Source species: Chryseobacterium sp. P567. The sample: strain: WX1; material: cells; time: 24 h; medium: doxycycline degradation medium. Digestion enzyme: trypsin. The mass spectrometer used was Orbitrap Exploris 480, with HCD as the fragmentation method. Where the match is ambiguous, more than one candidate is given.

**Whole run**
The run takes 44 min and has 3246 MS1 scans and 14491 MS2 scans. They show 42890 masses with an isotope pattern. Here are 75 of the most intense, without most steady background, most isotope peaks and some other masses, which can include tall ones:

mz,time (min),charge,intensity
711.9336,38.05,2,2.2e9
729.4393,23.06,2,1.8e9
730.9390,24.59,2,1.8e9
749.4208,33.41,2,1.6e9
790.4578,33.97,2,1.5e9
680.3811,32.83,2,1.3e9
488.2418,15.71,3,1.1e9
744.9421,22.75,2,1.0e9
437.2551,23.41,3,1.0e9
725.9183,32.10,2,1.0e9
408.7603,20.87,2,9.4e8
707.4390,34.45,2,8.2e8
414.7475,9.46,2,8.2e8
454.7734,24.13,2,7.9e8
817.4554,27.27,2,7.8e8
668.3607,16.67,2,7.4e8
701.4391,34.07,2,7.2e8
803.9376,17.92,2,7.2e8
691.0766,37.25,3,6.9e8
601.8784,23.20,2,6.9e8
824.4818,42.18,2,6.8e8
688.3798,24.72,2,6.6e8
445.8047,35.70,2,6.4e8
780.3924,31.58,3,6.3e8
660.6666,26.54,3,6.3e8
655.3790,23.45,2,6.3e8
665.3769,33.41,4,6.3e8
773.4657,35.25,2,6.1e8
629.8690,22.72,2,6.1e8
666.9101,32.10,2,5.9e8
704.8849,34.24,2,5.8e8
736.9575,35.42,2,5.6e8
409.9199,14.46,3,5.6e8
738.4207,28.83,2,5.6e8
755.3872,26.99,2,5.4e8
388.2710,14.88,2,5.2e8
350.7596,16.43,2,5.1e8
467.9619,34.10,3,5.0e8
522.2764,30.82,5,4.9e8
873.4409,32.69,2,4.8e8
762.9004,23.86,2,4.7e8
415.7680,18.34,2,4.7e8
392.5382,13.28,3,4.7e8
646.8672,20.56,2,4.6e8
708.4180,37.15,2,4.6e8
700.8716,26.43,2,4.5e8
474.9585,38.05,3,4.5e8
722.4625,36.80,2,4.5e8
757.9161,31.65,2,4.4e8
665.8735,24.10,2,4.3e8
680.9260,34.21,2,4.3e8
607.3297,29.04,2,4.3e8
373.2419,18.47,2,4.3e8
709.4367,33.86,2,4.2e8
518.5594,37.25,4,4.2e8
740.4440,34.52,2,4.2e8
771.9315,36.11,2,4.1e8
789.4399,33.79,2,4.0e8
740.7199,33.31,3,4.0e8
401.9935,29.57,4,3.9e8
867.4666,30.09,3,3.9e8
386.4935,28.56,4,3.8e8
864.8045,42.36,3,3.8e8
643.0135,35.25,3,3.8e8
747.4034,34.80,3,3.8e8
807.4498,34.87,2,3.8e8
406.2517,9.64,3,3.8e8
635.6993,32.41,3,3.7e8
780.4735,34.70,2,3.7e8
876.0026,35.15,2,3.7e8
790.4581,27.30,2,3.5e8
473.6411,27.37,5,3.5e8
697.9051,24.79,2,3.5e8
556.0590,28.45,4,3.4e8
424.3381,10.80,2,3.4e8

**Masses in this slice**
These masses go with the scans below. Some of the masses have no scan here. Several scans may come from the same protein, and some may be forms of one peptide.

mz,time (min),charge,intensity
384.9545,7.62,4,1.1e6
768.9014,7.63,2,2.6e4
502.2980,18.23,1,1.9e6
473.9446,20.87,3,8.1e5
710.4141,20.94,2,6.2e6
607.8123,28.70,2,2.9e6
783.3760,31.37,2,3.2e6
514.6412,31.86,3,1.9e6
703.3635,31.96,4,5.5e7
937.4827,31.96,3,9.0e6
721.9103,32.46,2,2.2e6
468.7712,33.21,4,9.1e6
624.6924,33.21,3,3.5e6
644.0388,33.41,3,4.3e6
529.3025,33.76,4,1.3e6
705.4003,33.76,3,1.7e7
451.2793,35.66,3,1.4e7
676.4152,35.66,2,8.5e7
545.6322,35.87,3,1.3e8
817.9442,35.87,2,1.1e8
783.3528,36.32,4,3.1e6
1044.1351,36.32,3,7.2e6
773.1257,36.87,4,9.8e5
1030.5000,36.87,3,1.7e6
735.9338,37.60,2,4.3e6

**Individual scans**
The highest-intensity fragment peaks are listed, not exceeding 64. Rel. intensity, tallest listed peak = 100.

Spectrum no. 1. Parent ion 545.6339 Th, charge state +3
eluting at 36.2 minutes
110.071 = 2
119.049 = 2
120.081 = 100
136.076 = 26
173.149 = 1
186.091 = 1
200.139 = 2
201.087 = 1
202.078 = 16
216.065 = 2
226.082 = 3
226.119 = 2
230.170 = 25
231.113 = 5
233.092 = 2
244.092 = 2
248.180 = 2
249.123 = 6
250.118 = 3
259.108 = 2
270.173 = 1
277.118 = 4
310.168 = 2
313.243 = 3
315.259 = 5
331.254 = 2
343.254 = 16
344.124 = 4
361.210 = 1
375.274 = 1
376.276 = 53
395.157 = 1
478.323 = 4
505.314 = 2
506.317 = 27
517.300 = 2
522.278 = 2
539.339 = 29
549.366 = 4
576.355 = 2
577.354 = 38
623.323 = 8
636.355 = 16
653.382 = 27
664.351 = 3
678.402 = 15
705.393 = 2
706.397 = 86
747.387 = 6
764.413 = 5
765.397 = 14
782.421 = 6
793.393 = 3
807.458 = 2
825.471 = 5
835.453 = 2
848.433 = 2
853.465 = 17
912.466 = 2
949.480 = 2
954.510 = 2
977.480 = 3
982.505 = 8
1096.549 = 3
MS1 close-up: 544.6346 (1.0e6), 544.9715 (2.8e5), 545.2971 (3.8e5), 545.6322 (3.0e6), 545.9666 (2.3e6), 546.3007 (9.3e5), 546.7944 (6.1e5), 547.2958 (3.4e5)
Match: [TMT6plex]-LYAEFENYK[TMT6plex] - 99%
Protein: Protein GrpE (grpE, A0AAD0YZ20, Chryseobacterium indologenes)
Labelled peaks: 376.276 y(1) | 539.339 y(2) | 270.173 y(2)^2 | 653.382 y(3) | 782.421 y(4) | 343.254 b(1) | 506.317 b(2) | 577.354 b(3) | 706.397 b(4) | 853.465 b(5) | 982.505 b(6) | 1096.549 b(7) | 636.355 y(3)-NH3 | 764.413 y(4)-H2O | 765.397 y(4)-NH3 | 912.466 y(5)-NH3 | 835.453 b(5)-H2O | 315.259 a(1) | 478.323 a(2) | 678.402 a(4) | 825.471 a(5) | 954.510 a(6) | 201.087 int AE | 226.082 int EN-H2O | 244.092 int EN | 249.123 int EF-CO | 259.108 int EF-H2O | 277.118 int EF | 120.081 immonium F | 136.076 immonium Y | 230.170 tag ion

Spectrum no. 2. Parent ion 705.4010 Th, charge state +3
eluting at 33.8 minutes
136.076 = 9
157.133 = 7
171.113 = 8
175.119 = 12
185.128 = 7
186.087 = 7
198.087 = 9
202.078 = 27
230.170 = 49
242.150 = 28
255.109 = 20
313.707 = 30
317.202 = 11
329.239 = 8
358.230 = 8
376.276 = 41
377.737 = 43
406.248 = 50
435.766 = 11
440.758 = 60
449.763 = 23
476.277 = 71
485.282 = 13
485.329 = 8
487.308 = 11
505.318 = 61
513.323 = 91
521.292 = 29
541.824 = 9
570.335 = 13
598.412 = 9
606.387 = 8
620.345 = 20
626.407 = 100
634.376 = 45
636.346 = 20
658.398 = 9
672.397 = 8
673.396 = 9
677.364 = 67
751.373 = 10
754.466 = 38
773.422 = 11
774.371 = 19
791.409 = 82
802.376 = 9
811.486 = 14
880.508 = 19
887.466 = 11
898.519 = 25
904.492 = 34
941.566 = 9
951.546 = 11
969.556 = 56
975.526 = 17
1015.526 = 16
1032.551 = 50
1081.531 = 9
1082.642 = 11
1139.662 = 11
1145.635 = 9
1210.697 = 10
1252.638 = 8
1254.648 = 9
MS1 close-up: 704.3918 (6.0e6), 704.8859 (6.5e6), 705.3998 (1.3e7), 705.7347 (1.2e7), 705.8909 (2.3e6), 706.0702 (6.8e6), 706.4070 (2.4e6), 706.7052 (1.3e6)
Match: [TMT6plex]-SPVIQGSALGALNGDEK[TMT6plex] - 99%
Protein: Elongation factor Tu (tuf, A0A0N0ZV85, Chryseobacterium indologenes)
Labelled peaks: 376.276 y(1) | 505.318 y(2) | 620.345 y(3) | 677.364 y(4) | 791.409 y(5) | 904.492 y(6) | 975.526 y(7) | 1032.551 y(8) | 1145.635 y(9) | 317.202 b(1) | 513.323 b(3) | 626.407 b(4) | 754.466 b(5) | 811.486 b(6) | 898.519 b(7) | 969.556 b(8) | 1082.642 b(9) | 1139.662 b(10) | 1210.697 b(11) | 487.308 y(2)-H2O | 887.466 y(6)-NH3 | 1015.526 y(8)-NH3 | 880.508 b(7)-H2O | 951.546 b(8)-H2O | 485.329 a(3) | 598.412 a(4) | 941.566 a(8) | 157.133 int AL-CO | 171.113 int LG | 185.128 int AL | 186.087 int QG | 242.150 int IQ | 230.170 tag ion

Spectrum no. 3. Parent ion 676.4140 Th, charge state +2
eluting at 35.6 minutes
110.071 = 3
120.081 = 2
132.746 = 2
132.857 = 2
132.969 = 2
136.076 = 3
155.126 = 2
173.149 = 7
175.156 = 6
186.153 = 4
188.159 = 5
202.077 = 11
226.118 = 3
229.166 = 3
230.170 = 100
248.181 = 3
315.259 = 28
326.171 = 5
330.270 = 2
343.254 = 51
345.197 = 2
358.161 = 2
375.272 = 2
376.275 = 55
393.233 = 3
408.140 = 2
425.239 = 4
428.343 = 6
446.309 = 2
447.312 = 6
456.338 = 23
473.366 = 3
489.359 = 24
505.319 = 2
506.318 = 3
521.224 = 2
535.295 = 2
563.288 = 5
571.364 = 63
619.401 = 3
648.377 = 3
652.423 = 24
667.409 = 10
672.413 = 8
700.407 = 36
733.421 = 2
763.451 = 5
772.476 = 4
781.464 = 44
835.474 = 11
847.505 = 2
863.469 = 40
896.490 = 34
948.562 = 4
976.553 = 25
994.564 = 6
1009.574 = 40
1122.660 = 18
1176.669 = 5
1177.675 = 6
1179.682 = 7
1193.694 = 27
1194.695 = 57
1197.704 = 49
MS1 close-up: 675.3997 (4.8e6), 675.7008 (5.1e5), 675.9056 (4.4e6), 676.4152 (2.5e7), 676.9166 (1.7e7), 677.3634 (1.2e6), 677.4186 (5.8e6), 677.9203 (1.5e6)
Match: [TMT6plex]-LIDEYIK[TMT6plex] - 90%
Protein: TetR/AcrR family transcriptional regulator (EU348_21140, A0A411DT59, Chryseobacterium indologenes)
Labelled peaks: 376.275 y(1) | 489.359 y(2) | 652.423 y(3) | 781.464 y(4) | 896.490 y(5) | 1009.574 y(6) | 343.254 b(1) | 456.338 b(2) | 571.364 b(3) | 700.407 b(4) | 863.469 b(5) | 976.553 b(6) | 763.451 y(4)-H2O | 315.259 a(1) | 428.343 a(2) | 672.413 a(4) | 835.474 a(5) | 948.562 a(6) | 667.409 precursor-H2O^2 | 358.161 int IDE | 408.140 int DEY | 521.224 int IDEY | 136.076 immonium Y | 230.170 tag ion

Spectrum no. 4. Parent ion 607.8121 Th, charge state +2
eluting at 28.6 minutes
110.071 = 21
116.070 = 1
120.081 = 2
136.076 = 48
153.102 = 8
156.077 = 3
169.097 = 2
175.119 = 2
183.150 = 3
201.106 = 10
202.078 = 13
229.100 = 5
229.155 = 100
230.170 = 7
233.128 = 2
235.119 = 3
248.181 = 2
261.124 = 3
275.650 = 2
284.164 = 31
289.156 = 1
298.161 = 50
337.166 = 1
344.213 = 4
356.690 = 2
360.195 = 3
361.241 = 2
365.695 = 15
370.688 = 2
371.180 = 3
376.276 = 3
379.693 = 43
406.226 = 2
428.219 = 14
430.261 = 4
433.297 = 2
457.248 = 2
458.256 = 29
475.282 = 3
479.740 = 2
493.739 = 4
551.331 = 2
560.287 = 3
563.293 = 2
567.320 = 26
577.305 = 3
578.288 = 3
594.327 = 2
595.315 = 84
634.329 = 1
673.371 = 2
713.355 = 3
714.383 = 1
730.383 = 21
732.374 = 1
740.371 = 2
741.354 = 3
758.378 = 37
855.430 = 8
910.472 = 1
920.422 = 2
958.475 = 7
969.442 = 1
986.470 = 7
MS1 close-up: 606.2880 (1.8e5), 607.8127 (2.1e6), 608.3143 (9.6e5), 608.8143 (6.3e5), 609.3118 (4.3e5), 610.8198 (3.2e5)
Match: [TMT6plex]-NNHYPMPL - 99%
Protein: Aspartate-semialdehyde dehydrogenase (asd, A0AAD0YXN7, Chryseobacterium indologenes)
Labelled peaks: 229.155 y(2) | 360.195 y(3) | 457.248 y(4) | 344.213 b(1) | 458.256 b(2) | 595.315 b(3) | 758.378 b(4) | 379.693 b(4)^2 | 855.430 b(5) | 428.219 b(5)^2 | 986.470 b(6) | 493.739 b(6)^2 | 577.305 b(3)-H2O | 578.288 b(3)-NH3 | 740.371 b(4)-H2O | 741.354 b(4)-NH3 | 370.688 b(4)-H2O^2 | 371.180 b(4)-NH3^2 | 969.442 b(6)-NH3 | 430.261 a(2) | 567.320 a(3) | 730.383 a(4) | 958.475 a(6) | 201.106 int PM-CO | 229.100 int PM | 233.128 int YP-CO | 261.124 int YP | 110.071 immonium H | 136.076 immonium Y | 230.170 tag ion

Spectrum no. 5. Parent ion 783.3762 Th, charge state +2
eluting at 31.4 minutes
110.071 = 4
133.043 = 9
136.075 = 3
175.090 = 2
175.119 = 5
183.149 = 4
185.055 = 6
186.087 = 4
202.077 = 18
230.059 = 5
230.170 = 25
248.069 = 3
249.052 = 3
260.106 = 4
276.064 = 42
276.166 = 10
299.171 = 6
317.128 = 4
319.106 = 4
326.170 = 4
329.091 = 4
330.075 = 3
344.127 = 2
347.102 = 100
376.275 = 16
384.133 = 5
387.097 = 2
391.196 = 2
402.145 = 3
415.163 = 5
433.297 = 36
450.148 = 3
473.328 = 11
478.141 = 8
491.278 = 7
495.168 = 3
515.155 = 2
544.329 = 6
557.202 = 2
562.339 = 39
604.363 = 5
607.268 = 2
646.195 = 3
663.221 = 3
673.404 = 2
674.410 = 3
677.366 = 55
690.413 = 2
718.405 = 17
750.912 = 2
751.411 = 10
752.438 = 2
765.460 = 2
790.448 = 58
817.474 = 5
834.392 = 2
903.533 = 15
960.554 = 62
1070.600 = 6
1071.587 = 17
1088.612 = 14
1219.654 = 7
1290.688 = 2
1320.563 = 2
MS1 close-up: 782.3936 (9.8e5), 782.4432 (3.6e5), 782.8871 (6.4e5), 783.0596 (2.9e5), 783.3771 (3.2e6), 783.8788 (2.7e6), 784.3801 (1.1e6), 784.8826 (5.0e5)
Match: C[Carbamidomethyl]DAMQGLLDEGK[TMT6plex] - 99%
Protein: Ferritin-like domain-containing protein (EU348_22210, A0A411DTP0, Chryseobacterium indologenes)
Labelled peaks: 376.275 y(1) | 433.297 y(2) | 562.339 y(3) | 677.366 y(4) | 790.448 y(5) | 903.533 y(6) | 960.554 y(7) | 1088.612 y(8) | 1219.654 y(9) | 1290.688 y(10) | 276.064 b(2) | 347.102 b(3) | 478.141 b(4) | 663.221 b(6) | 544.329 y(3)-H2O | 1070.600 y(8)-H2O | 1071.587 y(8)-NH3 | 329.091 b(3)-H2O | 646.195 b(6)-NH3 | 133.043 a(1) | 248.069 a(2) | 319.106 a(3) | 450.148 a(4) | 186.087 int QG | 260.106 int MQ | 299.171 int QGL | 317.128 int MQG | 230.170 tag ion

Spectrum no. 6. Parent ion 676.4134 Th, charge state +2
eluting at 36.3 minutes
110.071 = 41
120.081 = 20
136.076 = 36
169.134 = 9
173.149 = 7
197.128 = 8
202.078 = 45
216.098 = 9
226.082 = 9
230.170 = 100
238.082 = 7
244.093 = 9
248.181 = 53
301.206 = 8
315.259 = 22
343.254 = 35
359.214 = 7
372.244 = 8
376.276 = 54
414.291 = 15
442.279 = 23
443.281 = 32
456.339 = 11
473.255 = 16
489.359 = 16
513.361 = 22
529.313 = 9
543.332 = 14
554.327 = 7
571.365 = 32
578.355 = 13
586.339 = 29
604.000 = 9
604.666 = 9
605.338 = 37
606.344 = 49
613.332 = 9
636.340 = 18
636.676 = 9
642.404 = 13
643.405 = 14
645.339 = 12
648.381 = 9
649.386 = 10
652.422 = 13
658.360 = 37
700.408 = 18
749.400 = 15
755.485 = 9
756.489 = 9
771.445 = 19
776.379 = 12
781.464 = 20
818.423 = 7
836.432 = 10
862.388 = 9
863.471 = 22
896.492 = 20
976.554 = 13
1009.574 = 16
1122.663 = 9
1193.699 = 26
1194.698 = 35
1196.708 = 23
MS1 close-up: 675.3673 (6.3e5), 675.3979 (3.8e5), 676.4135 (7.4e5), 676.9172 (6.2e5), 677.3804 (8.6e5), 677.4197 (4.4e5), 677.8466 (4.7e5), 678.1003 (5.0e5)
Same precursor as scan 3. Recurring here: scan 3's b(5), b(6), y(1), y(2), y(3), y(4), y(5) and y(6).
Match: [TMT6plex]-LIDEYIK[TMT6plex] - 95%
Protein: TetR/AcrR family transcriptional regulator (EU348_21140, A0A411DT59, Chryseobacterium indologenes)
Labelled peaks: 376.276 y(1) | 489.359 y(2) | 652.422 y(3) | 781.464 y(4) | 896.492 y(5) | 1009.574 y(6) | 343.254 b(1) | 456.339 b(2) | 571.365 b(3) | 700.408 b(4) | 863.471 b(5) | 976.554 b(6) | 315.259 a(1) | 136.076 immonium Y | 230.170 tag ion

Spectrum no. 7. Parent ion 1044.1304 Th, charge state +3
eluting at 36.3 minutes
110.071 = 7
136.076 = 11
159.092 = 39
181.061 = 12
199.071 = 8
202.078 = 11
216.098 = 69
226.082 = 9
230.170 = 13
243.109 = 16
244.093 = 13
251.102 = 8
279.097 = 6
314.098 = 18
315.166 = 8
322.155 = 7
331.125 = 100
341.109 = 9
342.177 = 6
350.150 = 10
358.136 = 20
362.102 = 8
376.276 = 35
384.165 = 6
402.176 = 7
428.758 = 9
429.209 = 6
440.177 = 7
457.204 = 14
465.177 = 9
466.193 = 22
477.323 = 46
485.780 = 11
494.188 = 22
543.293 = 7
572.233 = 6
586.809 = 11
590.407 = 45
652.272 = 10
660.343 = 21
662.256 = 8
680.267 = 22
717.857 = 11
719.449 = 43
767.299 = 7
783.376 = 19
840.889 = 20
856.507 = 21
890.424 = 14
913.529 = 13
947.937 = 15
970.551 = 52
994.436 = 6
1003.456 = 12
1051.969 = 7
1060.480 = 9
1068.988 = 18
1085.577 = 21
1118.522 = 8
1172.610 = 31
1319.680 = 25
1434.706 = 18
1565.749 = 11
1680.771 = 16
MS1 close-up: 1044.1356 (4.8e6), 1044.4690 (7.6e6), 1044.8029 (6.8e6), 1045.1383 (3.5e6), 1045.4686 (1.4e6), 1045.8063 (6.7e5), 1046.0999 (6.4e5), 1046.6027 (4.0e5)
Match: SQDYWSQVNQDVDMDFSDGGHELTK[TMT6plex] - 99%
Protein: TetR/AcrR family transcriptional regulator (EU348_21140, A0A411DT59, Chryseobacterium indologenes)
Labelled peaks: 376.276 y(1) | 477.323 y(2) | 590.407 y(3) | 719.449 y(4) | 856.507 y(5) | 428.758 y(5)^2 | 913.529 y(6) | 970.551 y(7) | 485.780 y(7)^2 | 1085.577 y(8) | 543.293 y(8)^2 | 1172.610 y(9) | 586.809 y(9)^2 | 1319.680 y(10) | 660.343 y(10)^2 | 1434.706 y(11) | 717.857 y(11)^2 | 1565.749 y(12) | 783.376 y(12)^2 | 1680.771 y(13) | 840.889 y(13)^2 | 890.424 y(14)^2 | 947.937 y(15)^2 | 1068.988 y(17)^2 | 1118.522 y(18)^2 | 216.098 b(2) | 331.125 b(3) | 494.188 b(4) | 680.267 b(5) | 767.299 b(6) | 1003.456 y(16)-NH3^2 | 1060.480 y(17)-NH3^2 | 199.071 b(2)-NH3 | 314.098 b(3)-NH3 | 662.256 b(5)-H2O | 466.193 a(4) | 652.272 a(5) | 243.109 int NQ | 244.093 int QD | 251.102 int DY-CO | 279.097 int DY | 315.166 int SQV | 322.155 int YW-CO | 342.177 int QVN | 350.150 int YW | 358.136 int NQD | 362.102 int DMD | 384.165 int WSQ-H2O | 402.176 int WSQ | 429.209 int SQVN | 457.204 int VNQD | 465.177 int DYW | 110.071 immonium H | 136.076 immonium Y | 159.092 immonium W | 230.170 tag ion

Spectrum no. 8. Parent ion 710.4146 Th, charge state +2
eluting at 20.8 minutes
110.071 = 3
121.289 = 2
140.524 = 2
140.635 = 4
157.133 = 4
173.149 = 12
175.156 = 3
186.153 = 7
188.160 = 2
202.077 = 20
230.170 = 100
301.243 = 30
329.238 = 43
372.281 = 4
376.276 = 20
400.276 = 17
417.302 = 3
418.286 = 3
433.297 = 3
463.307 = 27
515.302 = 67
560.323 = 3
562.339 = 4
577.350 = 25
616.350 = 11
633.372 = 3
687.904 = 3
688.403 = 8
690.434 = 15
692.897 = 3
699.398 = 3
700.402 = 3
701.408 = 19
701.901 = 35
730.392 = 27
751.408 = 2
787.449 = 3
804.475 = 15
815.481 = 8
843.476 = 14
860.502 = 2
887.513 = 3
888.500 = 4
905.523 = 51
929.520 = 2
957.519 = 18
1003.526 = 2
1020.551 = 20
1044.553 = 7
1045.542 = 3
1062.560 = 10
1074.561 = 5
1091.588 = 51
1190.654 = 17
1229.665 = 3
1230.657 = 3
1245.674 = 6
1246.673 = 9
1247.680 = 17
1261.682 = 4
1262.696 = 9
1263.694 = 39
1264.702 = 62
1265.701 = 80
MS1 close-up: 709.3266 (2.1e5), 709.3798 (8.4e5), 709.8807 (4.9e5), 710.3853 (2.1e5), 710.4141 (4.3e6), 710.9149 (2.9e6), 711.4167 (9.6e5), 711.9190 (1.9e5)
Match: [TMT6plex]-VADTNLNSK[TMT6plex] - 99%
Protein: Ferritin-like domain-containing protein (EU348_22210, A0A411DTP0, Chryseobacterium indologenes)
Labelled peaks: 376.276 y(1) | 463.307 y(2) | 577.350 y(3) | 690.434 y(4) | 804.475 y(5) | 905.523 y(6) | 1020.551 y(7) | 1091.588 y(8) | 329.238 b(1) | 400.276 b(2) | 515.302 b(3) | 616.350 b(4) | 730.392 b(5) | 843.476 b(6) | 957.519 b(7) | 1044.553 b(8) | 560.323 y(3)-NH3 | 787.449 y(5)-NH3 | 887.513 y(6)-H2O | 888.500 y(6)-NH3 | 1003.526 y(7)-NH3 | 1074.561 y(8)-NH3 | 301.243 a(1) | 372.281 a(2) | 815.481 a(6) | 929.520 a(7) | 701.408 precursor-H2O^2 | 701.901 precursor-NH3^2 | 230.170 tag ion

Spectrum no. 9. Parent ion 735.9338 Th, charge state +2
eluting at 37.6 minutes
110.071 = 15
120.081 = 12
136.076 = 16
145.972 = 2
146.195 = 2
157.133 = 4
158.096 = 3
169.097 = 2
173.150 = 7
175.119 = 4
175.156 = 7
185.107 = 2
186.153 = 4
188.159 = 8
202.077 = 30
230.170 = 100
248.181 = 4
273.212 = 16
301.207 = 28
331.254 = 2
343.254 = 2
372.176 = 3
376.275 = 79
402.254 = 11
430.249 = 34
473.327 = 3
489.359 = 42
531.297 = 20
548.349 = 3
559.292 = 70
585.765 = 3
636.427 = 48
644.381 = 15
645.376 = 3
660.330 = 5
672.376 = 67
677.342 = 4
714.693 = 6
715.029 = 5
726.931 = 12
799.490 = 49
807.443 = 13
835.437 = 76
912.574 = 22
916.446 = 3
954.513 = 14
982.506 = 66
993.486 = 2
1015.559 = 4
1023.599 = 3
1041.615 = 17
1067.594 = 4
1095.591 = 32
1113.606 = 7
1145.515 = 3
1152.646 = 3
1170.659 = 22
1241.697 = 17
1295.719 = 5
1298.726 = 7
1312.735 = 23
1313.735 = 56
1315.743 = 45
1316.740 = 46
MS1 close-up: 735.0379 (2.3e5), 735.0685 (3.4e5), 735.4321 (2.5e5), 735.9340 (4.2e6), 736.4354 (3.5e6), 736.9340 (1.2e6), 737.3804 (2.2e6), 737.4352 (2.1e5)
Match: [TMT6plex]-AEELYFIK[TMT6plex] - 99%
Protein: Uncharacterized protein (EU348_05380, A0A411DJX1, Chryseobacterium indologenes)
Labelled peaks: 376.275 y(1) | 489.359 y(2) | 636.427 y(3) | 799.490 y(4) | 912.574 y(5) | 1041.615 y(6) | 1170.659 y(7) | 301.207 b(1) | 430.249 b(2) | 559.292 b(3) | 672.376 b(4) | 835.437 b(5) | 982.506 b(6) | 1095.591 b(7) | 1023.599 y(6)-H2O | 1152.646 y(7)-H2O | 273.212 a(1) | 402.254 a(2) | 531.297 a(3) | 644.381 a(4) | 807.443 a(5) | 954.513 a(6) | 1067.594 a(7) | 726.931 precursor-H2O^2 | 372.176 int EEL | 120.081 immonium F | 136.076 immonium Y | 230.170 tag ion

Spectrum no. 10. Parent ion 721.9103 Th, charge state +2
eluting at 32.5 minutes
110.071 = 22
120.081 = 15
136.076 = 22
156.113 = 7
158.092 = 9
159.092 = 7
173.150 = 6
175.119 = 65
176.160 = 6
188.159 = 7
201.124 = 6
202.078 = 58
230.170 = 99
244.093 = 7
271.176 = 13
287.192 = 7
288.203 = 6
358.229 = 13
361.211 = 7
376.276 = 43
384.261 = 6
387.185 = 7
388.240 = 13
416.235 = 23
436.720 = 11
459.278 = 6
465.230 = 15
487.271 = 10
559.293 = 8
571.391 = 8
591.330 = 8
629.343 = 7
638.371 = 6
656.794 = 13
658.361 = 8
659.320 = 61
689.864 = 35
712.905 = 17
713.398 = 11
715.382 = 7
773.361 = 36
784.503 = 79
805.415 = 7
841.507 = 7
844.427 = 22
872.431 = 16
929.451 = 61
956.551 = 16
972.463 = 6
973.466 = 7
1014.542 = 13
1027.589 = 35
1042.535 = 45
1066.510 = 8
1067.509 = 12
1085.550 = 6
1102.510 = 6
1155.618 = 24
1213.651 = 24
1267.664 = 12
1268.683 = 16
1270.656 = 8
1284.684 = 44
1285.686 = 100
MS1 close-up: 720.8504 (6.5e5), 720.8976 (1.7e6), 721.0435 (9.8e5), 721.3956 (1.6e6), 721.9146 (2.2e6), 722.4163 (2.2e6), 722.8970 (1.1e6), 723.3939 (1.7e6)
Match: [TMT6plex]-GEAGDNVGLLLR - 99%
Protein: Elongation factor Tu (tuf, A0A0N0ZV85, Chryseobacterium indologenes)
Labelled peaks: 175.119 y(1) | 288.203 y(2) | 571.391 y(5) | 784.503 y(7) | 956.551 y(9) | 1027.589 y(10) | 287.192 b(1) | 416.235 b(2) | 487.271 b(3) | 659.320 b(5) | 773.361 b(6) | 872.431 b(7) | 929.451 b(8) | 1042.535 b(9) | 1155.618 b(10) | 158.092 y(1)-NH3 | 271.176 y(2)-NH3 | 384.261 y(3)-NH3 | 388.240 a(2) | 459.278 a(3) | 1014.542 a(9) | 712.905 precursor-H2O^2 | 713.398 precursor-NH3^2 | 244.093 int AGD | 230.170 tag ion

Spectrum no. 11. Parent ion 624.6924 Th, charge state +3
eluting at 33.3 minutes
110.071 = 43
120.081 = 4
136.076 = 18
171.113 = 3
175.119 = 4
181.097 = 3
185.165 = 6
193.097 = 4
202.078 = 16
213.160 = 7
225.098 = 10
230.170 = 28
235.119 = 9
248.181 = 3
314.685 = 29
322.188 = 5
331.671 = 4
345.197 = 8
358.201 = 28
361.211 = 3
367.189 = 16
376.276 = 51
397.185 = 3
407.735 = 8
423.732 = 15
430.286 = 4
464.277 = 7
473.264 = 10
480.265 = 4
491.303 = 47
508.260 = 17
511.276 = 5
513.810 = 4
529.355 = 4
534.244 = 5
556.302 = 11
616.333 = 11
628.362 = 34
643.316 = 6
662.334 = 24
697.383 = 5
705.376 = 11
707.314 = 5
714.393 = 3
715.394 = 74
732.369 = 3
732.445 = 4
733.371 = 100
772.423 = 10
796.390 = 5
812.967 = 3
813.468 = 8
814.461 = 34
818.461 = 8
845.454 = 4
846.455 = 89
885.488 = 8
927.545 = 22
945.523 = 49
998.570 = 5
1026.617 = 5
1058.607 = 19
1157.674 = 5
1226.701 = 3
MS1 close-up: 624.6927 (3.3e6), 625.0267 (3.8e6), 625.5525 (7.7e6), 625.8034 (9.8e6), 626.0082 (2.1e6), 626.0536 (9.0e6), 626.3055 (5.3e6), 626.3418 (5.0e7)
Match: [TMT6plex]-DYPGAIVLVSHDK[TMT6plex] - 99%
Protein: Probable ATP-binding protein YbiT (EU348_05600, A0A411DJZ8, Chryseobacterium indologenes)
Labelled peaks: 376.276 y(1) | 491.303 y(2) | 628.362 y(3) | 314.685 y(3)^2 | 715.394 y(4) | 358.201 y(4)^2 | 814.461 y(5) | 407.735 y(5)^2 | 927.545 y(6) | 464.277 y(6)^2 | 1026.617 y(7) | 513.810 y(7)^2 | 345.197 b(1) | 508.260 b(2) | 662.334 b(4) | 733.371 b(5) | 846.455 b(6) | 945.523 b(7) | 1058.607 b(8) | 1157.674 b(9) | 697.383 y(4)-H2O | 1226.701 b(10)-H2O | 480.265 a(2) | 705.376 a(5) | 818.461 a(6) | 185.165 int IV-CO | 213.160 int IV | 225.098 int SH | 110.071 immonium H | 136.076 immonium Y | 230.170 tag ion

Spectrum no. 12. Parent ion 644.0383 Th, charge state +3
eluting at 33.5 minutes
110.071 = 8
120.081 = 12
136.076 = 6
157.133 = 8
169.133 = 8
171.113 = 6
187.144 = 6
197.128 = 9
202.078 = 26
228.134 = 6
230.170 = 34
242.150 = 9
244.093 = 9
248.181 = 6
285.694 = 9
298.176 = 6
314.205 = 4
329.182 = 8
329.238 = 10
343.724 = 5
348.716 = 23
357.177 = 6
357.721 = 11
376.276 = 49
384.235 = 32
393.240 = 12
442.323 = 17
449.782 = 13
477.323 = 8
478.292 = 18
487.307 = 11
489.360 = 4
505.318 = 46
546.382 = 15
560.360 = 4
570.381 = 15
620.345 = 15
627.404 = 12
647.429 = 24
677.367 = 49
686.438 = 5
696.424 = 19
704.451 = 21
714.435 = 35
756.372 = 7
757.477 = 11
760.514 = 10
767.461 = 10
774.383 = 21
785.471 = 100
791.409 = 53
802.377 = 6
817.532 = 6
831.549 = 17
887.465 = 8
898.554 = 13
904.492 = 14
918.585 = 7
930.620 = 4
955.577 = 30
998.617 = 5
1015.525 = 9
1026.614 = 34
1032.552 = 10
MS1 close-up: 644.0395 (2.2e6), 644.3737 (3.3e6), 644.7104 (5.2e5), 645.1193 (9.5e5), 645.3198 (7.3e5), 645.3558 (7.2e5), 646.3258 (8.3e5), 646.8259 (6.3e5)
Compared with scan 2, this peptide measures about 184.09 Da lighter. Shared peaks include that scan's y(1), y(2), y(3), y(4), y(5), y(6) and y(8). Shifted by that mass: that scan's b(3) to 329.238 (b(1) here), b(4) to 442.323 (b(2) here), b(5) to 570.381 (b(3) here), b(6) to 627.404 (b(4) here), b(7) to 714.435 (b(5) here).
Match: [TMT6plex]-VIQGSALGALNGDEK[TMT6plex] - 99%
Protein: Elongation factor Tu (tuf, A0A0N0ZV85, Chryseobacterium indologenes)
Labelled peaks: 376.276 y(1) | 505.318 y(2) | 620.345 y(3) | 677.367 y(4) | 791.409 y(5) | 904.492 y(6) | 1032.552 y(8) | 329.238 b(1) | 442.323 b(2) | 570.381 b(3) | 627.404 b(4) | 714.435 b(5) | 785.471 b(6) | 898.554 b(7) | 955.577 b(8) | 1026.614 b(9) | 487.307 y(2)-H2O | 774.383 y(5)-NH3 | 887.465 y(6)-NH3 | 1015.525 y(8)-NH3 | 696.424 b(5)-H2O | 767.461 b(6)-H2O | 686.438 a(5) | 757.477 a(6) | 998.617 a(9) | 171.113 int LG | 228.134 int LN | 242.150 int IQ | 329.182 int GSAL | 230.170 tag ion

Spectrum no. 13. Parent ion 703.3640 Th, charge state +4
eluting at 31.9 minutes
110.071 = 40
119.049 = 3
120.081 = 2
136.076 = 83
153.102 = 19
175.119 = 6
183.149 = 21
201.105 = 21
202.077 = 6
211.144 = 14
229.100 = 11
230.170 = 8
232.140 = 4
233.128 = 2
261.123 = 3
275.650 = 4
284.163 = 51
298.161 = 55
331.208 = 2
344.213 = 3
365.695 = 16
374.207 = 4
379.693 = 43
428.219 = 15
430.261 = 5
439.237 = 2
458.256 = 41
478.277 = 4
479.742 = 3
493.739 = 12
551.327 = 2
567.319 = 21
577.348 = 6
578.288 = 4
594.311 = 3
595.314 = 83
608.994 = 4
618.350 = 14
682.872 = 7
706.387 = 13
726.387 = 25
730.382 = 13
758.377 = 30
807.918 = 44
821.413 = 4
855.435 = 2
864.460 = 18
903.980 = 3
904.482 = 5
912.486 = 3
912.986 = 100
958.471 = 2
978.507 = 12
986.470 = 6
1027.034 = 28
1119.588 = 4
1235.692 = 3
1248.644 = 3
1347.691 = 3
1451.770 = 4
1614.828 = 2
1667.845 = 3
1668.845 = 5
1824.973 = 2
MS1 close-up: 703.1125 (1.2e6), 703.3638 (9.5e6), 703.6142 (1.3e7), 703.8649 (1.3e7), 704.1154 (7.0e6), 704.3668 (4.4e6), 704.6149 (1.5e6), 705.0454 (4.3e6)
Against scan 4, the neutral mass is about 1595.82 Da heavier. The peaks in common include that scan's b(2), b(3), b(4), b(4)^2, b(5), b(5)^2, b(6) and b(6)^2. Shifted by that mass: scan 4's y(2) to 1824.973 (y(14) here).
Match: [TMT6plex]-NNHYPMPLYSEGK[TMT6plex]DEVFVGR - 99%
Protein: Aspartate-semialdehyde dehydrogenase (asd, A0AAD0YXN7, Chryseobacterium indologenes)
Labelled peaks: 175.119 y(1) | 232.140 y(2) | 331.208 y(3) | 478.277 y(4) | 577.348 y(5) | 706.387 y(6) | 821.413 y(7) | 1235.692 y(9) | 618.350 y(9)^2 | 682.872 y(10)^2 | 1451.770 y(11) | 726.387 y(11)^2 | 1614.828 y(12) | 807.918 y(12)^2 | 864.460 y(13)^2 | 1824.973 y(14) | 912.986 y(14)^2 | 608.994 y(14)^3 | 978.507 y(15)^2 | 1027.034 y(16)^2 | 344.213 b(1) | 458.256 b(2) | 595.314 b(3) | 298.161 b(3)^2 | 758.377 b(4) | 379.693 b(4)^2 | 855.435 b(5) | 428.219 b(5)^2 | 986.470 b(6) | 493.739 b(6)^2 | 903.980 y(14)-H2O^2 | 904.482 y(14)-NH3^2 | 578.288 b(3)-NH3 | 430.261 a(2) | 567.319 a(3) | 730.382 a(4) | 958.471 a(6) | 183.149 int PL-CO | 201.105 int PM-CO | 211.144 int PL | 229.100 int PM | 233.128 int YP-CO | 261.123 int YP | 374.207 int PLY | 439.237 int PMPL | 110.071 immonium H | 120.081 immonium F | 136.076 immonium Y | 230.170 tag ion

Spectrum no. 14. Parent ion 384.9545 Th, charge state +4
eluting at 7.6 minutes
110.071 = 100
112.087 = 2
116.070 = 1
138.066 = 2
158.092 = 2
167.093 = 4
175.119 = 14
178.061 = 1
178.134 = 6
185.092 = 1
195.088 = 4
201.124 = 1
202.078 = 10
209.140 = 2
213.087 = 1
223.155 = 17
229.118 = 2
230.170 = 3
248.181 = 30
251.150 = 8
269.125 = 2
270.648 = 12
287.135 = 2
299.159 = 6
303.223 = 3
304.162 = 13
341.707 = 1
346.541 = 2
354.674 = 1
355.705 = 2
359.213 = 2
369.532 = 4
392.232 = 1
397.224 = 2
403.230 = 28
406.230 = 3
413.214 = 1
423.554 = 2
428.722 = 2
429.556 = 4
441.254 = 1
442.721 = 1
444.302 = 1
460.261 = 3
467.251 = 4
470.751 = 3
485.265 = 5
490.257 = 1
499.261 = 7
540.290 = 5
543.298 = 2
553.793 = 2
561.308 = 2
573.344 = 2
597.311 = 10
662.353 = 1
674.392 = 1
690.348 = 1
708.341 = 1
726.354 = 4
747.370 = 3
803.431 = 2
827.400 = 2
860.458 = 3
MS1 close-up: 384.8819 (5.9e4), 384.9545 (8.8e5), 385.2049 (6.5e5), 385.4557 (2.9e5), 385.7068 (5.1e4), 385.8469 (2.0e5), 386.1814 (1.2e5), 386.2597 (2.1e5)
Match: [TMT6plex]-HITETEGHVER - 99%
Protein: Ferritin-like domain-containing protein (EU348_22210, A0A411DTP0, Chryseobacterium indologenes)
Labelled peaks: 175.119 y(1) | 304.162 y(2) | 403.230 y(3) | 540.290 y(4) | 270.648 y(4)^2 | 597.311 y(5) | 299.159 y(5)^2 | 726.354 y(6) | 827.400 y(7) | 355.705 b(4)^2 | 406.230 b(5)^2 | 470.751 b(6)^2 | 499.261 b(7)^2 | 158.092 y(1)-NH3 | 287.135 y(2)-NH3 | 708.341 y(6)-H2O | 354.674 y(6)-H2O^2 | 397.224 b(5)-H2O^2 | 490.257 b(7)-H2O^2 | 167.093 int GH-CO | 195.088 int GH | 201.124 int VE-CO | 229.118 int VE | 110.071 immonium H | 112.087 immonium R-NH3 | 230.170 tag ion

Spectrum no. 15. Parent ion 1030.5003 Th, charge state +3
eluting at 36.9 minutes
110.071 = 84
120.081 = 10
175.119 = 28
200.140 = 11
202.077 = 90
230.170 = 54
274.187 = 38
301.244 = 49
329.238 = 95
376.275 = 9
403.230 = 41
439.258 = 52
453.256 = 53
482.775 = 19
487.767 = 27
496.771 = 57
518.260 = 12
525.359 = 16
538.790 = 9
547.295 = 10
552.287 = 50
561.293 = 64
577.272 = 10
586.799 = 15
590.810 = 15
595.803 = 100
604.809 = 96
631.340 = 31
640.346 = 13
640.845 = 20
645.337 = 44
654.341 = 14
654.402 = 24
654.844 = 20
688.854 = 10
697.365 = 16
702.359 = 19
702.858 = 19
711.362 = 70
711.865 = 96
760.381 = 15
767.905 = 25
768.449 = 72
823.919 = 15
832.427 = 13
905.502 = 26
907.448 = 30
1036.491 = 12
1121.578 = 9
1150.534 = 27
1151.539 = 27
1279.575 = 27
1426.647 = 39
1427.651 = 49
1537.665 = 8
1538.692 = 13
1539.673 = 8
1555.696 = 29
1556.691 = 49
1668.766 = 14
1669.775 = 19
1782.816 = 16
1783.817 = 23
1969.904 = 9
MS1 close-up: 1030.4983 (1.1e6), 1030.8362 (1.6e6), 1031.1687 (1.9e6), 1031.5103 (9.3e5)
Match: [TMT6plex]-VPVQ[Deamidated]GGHSESVNIEFENEFELDEVR - 99%
Protein: Aspartate-semialdehyde dehydrogenase (asd, A0AAD0YXN7, Chryseobacterium indologenes)
Labelled peaks: 175.119 y(1) | 274.187 y(2) | 403.230 y(3) | 518.260 y(4) | 631.340 y(5) | 760.381 y(6) | 907.448 y(7) | 1036.491 y(8) | 1150.534 y(9) | 1279.575 y(10) | 1426.647 y(11) | 1555.696 y(12) | 1668.766 y(13) | 1782.816 y(14) | 329.238 b(1) | 525.359 b(3) | 654.402 b(4) | 768.449 b(6) | 905.502 b(7) | 453.256 b(7)^2 | 496.771 b(8)^2 | 1121.578 b(9) | 561.293 b(9)^2 | 604.809 b(10)^2 | 654.341 b(11)^2 | 711.362 b(12)^2 | 767.905 b(13)^2 | 832.427 b(14)^2 | 487.767 b(8)-H2O^2 | 552.287 b(9)-H2O^2 | 595.803 b(10)-H2O^2 | 645.337 b(11)-H2O^2 | 702.359 b(12)-H2O^2 | 702.858 b(12)-NH3^2 | 823.919 b(14)-NH3^2 | 301.244 a(1) | 577.272 int PVQ[Deamidated]GGH | 110.071 immonium H | 120.081 immonium F | 230.170 tag ion | 654.844 b(11)^2 13C | 711.865 b(12)^2 13C | 1151.539 y(9) 13C | 1427.651 y(11) 13C | 1556.691 y(12) 13C | 1669.775 y(13) 13C | 1783.817 y(14) 13C

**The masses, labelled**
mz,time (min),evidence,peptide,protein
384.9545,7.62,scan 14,[TMT6plex]-HITETEGHVER,Ferritin-like domain-containing protein (A0A411DTP0)
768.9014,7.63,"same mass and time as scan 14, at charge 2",[TMT6plex]-HITETEGHVER,Ferritin-like domain-containing protein (A0A411DTP0)
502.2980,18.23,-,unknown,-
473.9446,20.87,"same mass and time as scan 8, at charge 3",[TMT6plex]-VADTNLNSK[TMT6plex],Ferritin-like domain-containing protein (A0A411DTP0)
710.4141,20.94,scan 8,[TMT6plex]-VADTNLNSK[TMT6plex],Ferritin-like domain-containing protein (A0A411DTP0)
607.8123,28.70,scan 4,[TMT6plex]-NNHYPMPL,asd
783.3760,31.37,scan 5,C[Carbamidomethyl]DAMQGLLDEGK[TMT6plex],Ferritin-like domain-containing protein (A0A411DTP0)
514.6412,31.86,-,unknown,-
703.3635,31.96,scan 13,[TMT6plex]-NNHYPMPLYSEGK[TMT6plex]DEVFVGR,asd
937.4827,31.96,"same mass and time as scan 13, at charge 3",[TMT6plex]-NNHYPMPLYSEGK[TMT6plex]DEVFVGR,asd
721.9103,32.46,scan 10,[TMT6plex]-GEAGDNVGLLLR,tuf
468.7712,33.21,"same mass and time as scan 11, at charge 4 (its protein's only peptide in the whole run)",[TMT6plex]-DYPGAIVLVSHDK[TMT6plex],Probable ATP-binding protein YbiT (A0A411DJZ8) (rests on one peptide)
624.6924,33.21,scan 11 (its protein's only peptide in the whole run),[TMT6plex]-DYPGAIVLVSHDK[TMT6plex],Probable ATP-binding protein YbiT (A0A411DJZ8) (rests on one peptide)
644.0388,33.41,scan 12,[TMT6plex]-VIQGSALGALNGDEK[TMT6plex],tuf
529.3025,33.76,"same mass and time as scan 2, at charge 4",[TMT6plex]-SPVIQGSALGALNGDEK[TMT6plex],tuf
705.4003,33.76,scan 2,[TMT6plex]-SPVIQGSALGALNGDEK[TMT6plex],tuf
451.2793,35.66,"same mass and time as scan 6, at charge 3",[TMT6plex]-LIDEYIK[TMT6plex],TetR/AcrR family transcriptional regulator (A0A411DT59)
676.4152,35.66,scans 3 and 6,[TMT6plex]-LIDEYIK[TMT6plex],TetR/AcrR family transcriptional regulator (A0A411DT59)
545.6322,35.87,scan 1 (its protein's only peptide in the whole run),[TMT6plex]-LYAEFENYK[TMT6plex],grpE (rests on one peptide)
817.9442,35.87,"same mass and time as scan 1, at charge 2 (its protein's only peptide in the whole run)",[TMT6plex]-LYAEFENYK[TMT6plex],grpE (rests on one peptide)
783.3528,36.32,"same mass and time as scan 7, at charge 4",SQDYWSQVNQDVDMDFSDGGHELTK[TMT6plex],TetR/AcrR family transcriptional regulator (A0A411DT59)
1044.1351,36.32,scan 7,SQDYWSQVNQDVDMDFSDGGHELTK[TMT6plex],TetR/AcrR family transcriptional regulator (A0A411DT59)
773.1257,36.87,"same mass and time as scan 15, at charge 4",[TMT6plex]-VPVQ[Deamidated]GGHSESVNIEFENEFELDEVR,asd
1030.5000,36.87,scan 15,[TMT6plex]-VPVQ[Deamidated]GGHSESVNIEFENEFELDEVR,asd
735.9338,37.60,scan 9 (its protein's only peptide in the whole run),[TMT6plex]-AEELYFIK[TMT6plex],Uncharacterized protein (A0A411DJX1) (rests on one peptide)

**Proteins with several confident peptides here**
- Scans 2, 10 and 12: 3 peptides of Elongation factor Tu (tuf, A0A0N0ZV85, Chryseobacterium indologenes). These scans cover residues 168-184 and 270-281 of its 395 residues.
- Scans 3, 6 and 7: 2 peptides of TetR/AcrR family transcriptional regulator (EU348_21140, A0A411DT59, Chryseobacterium indologenes). These scans cover residues 62-93 of its 210 residues.
- Scans 4, 13 and 15: 3 peptides of Aspartate-semialdehyde dehydrogenase (asd, A0AAD0YXN7, Chryseobacterium indologenes). These scans cover residues 229-253 and 270-289 of its 330 residues.
- Scans 5, 8 and 14: 3 peptides of Ferritin-like domain-containing protein (EU348_22210, A0A411DTP0, Chryseobacterium indologenes). These scans cover residues 75-85, 102-113 and 180-188 of its 190 residues.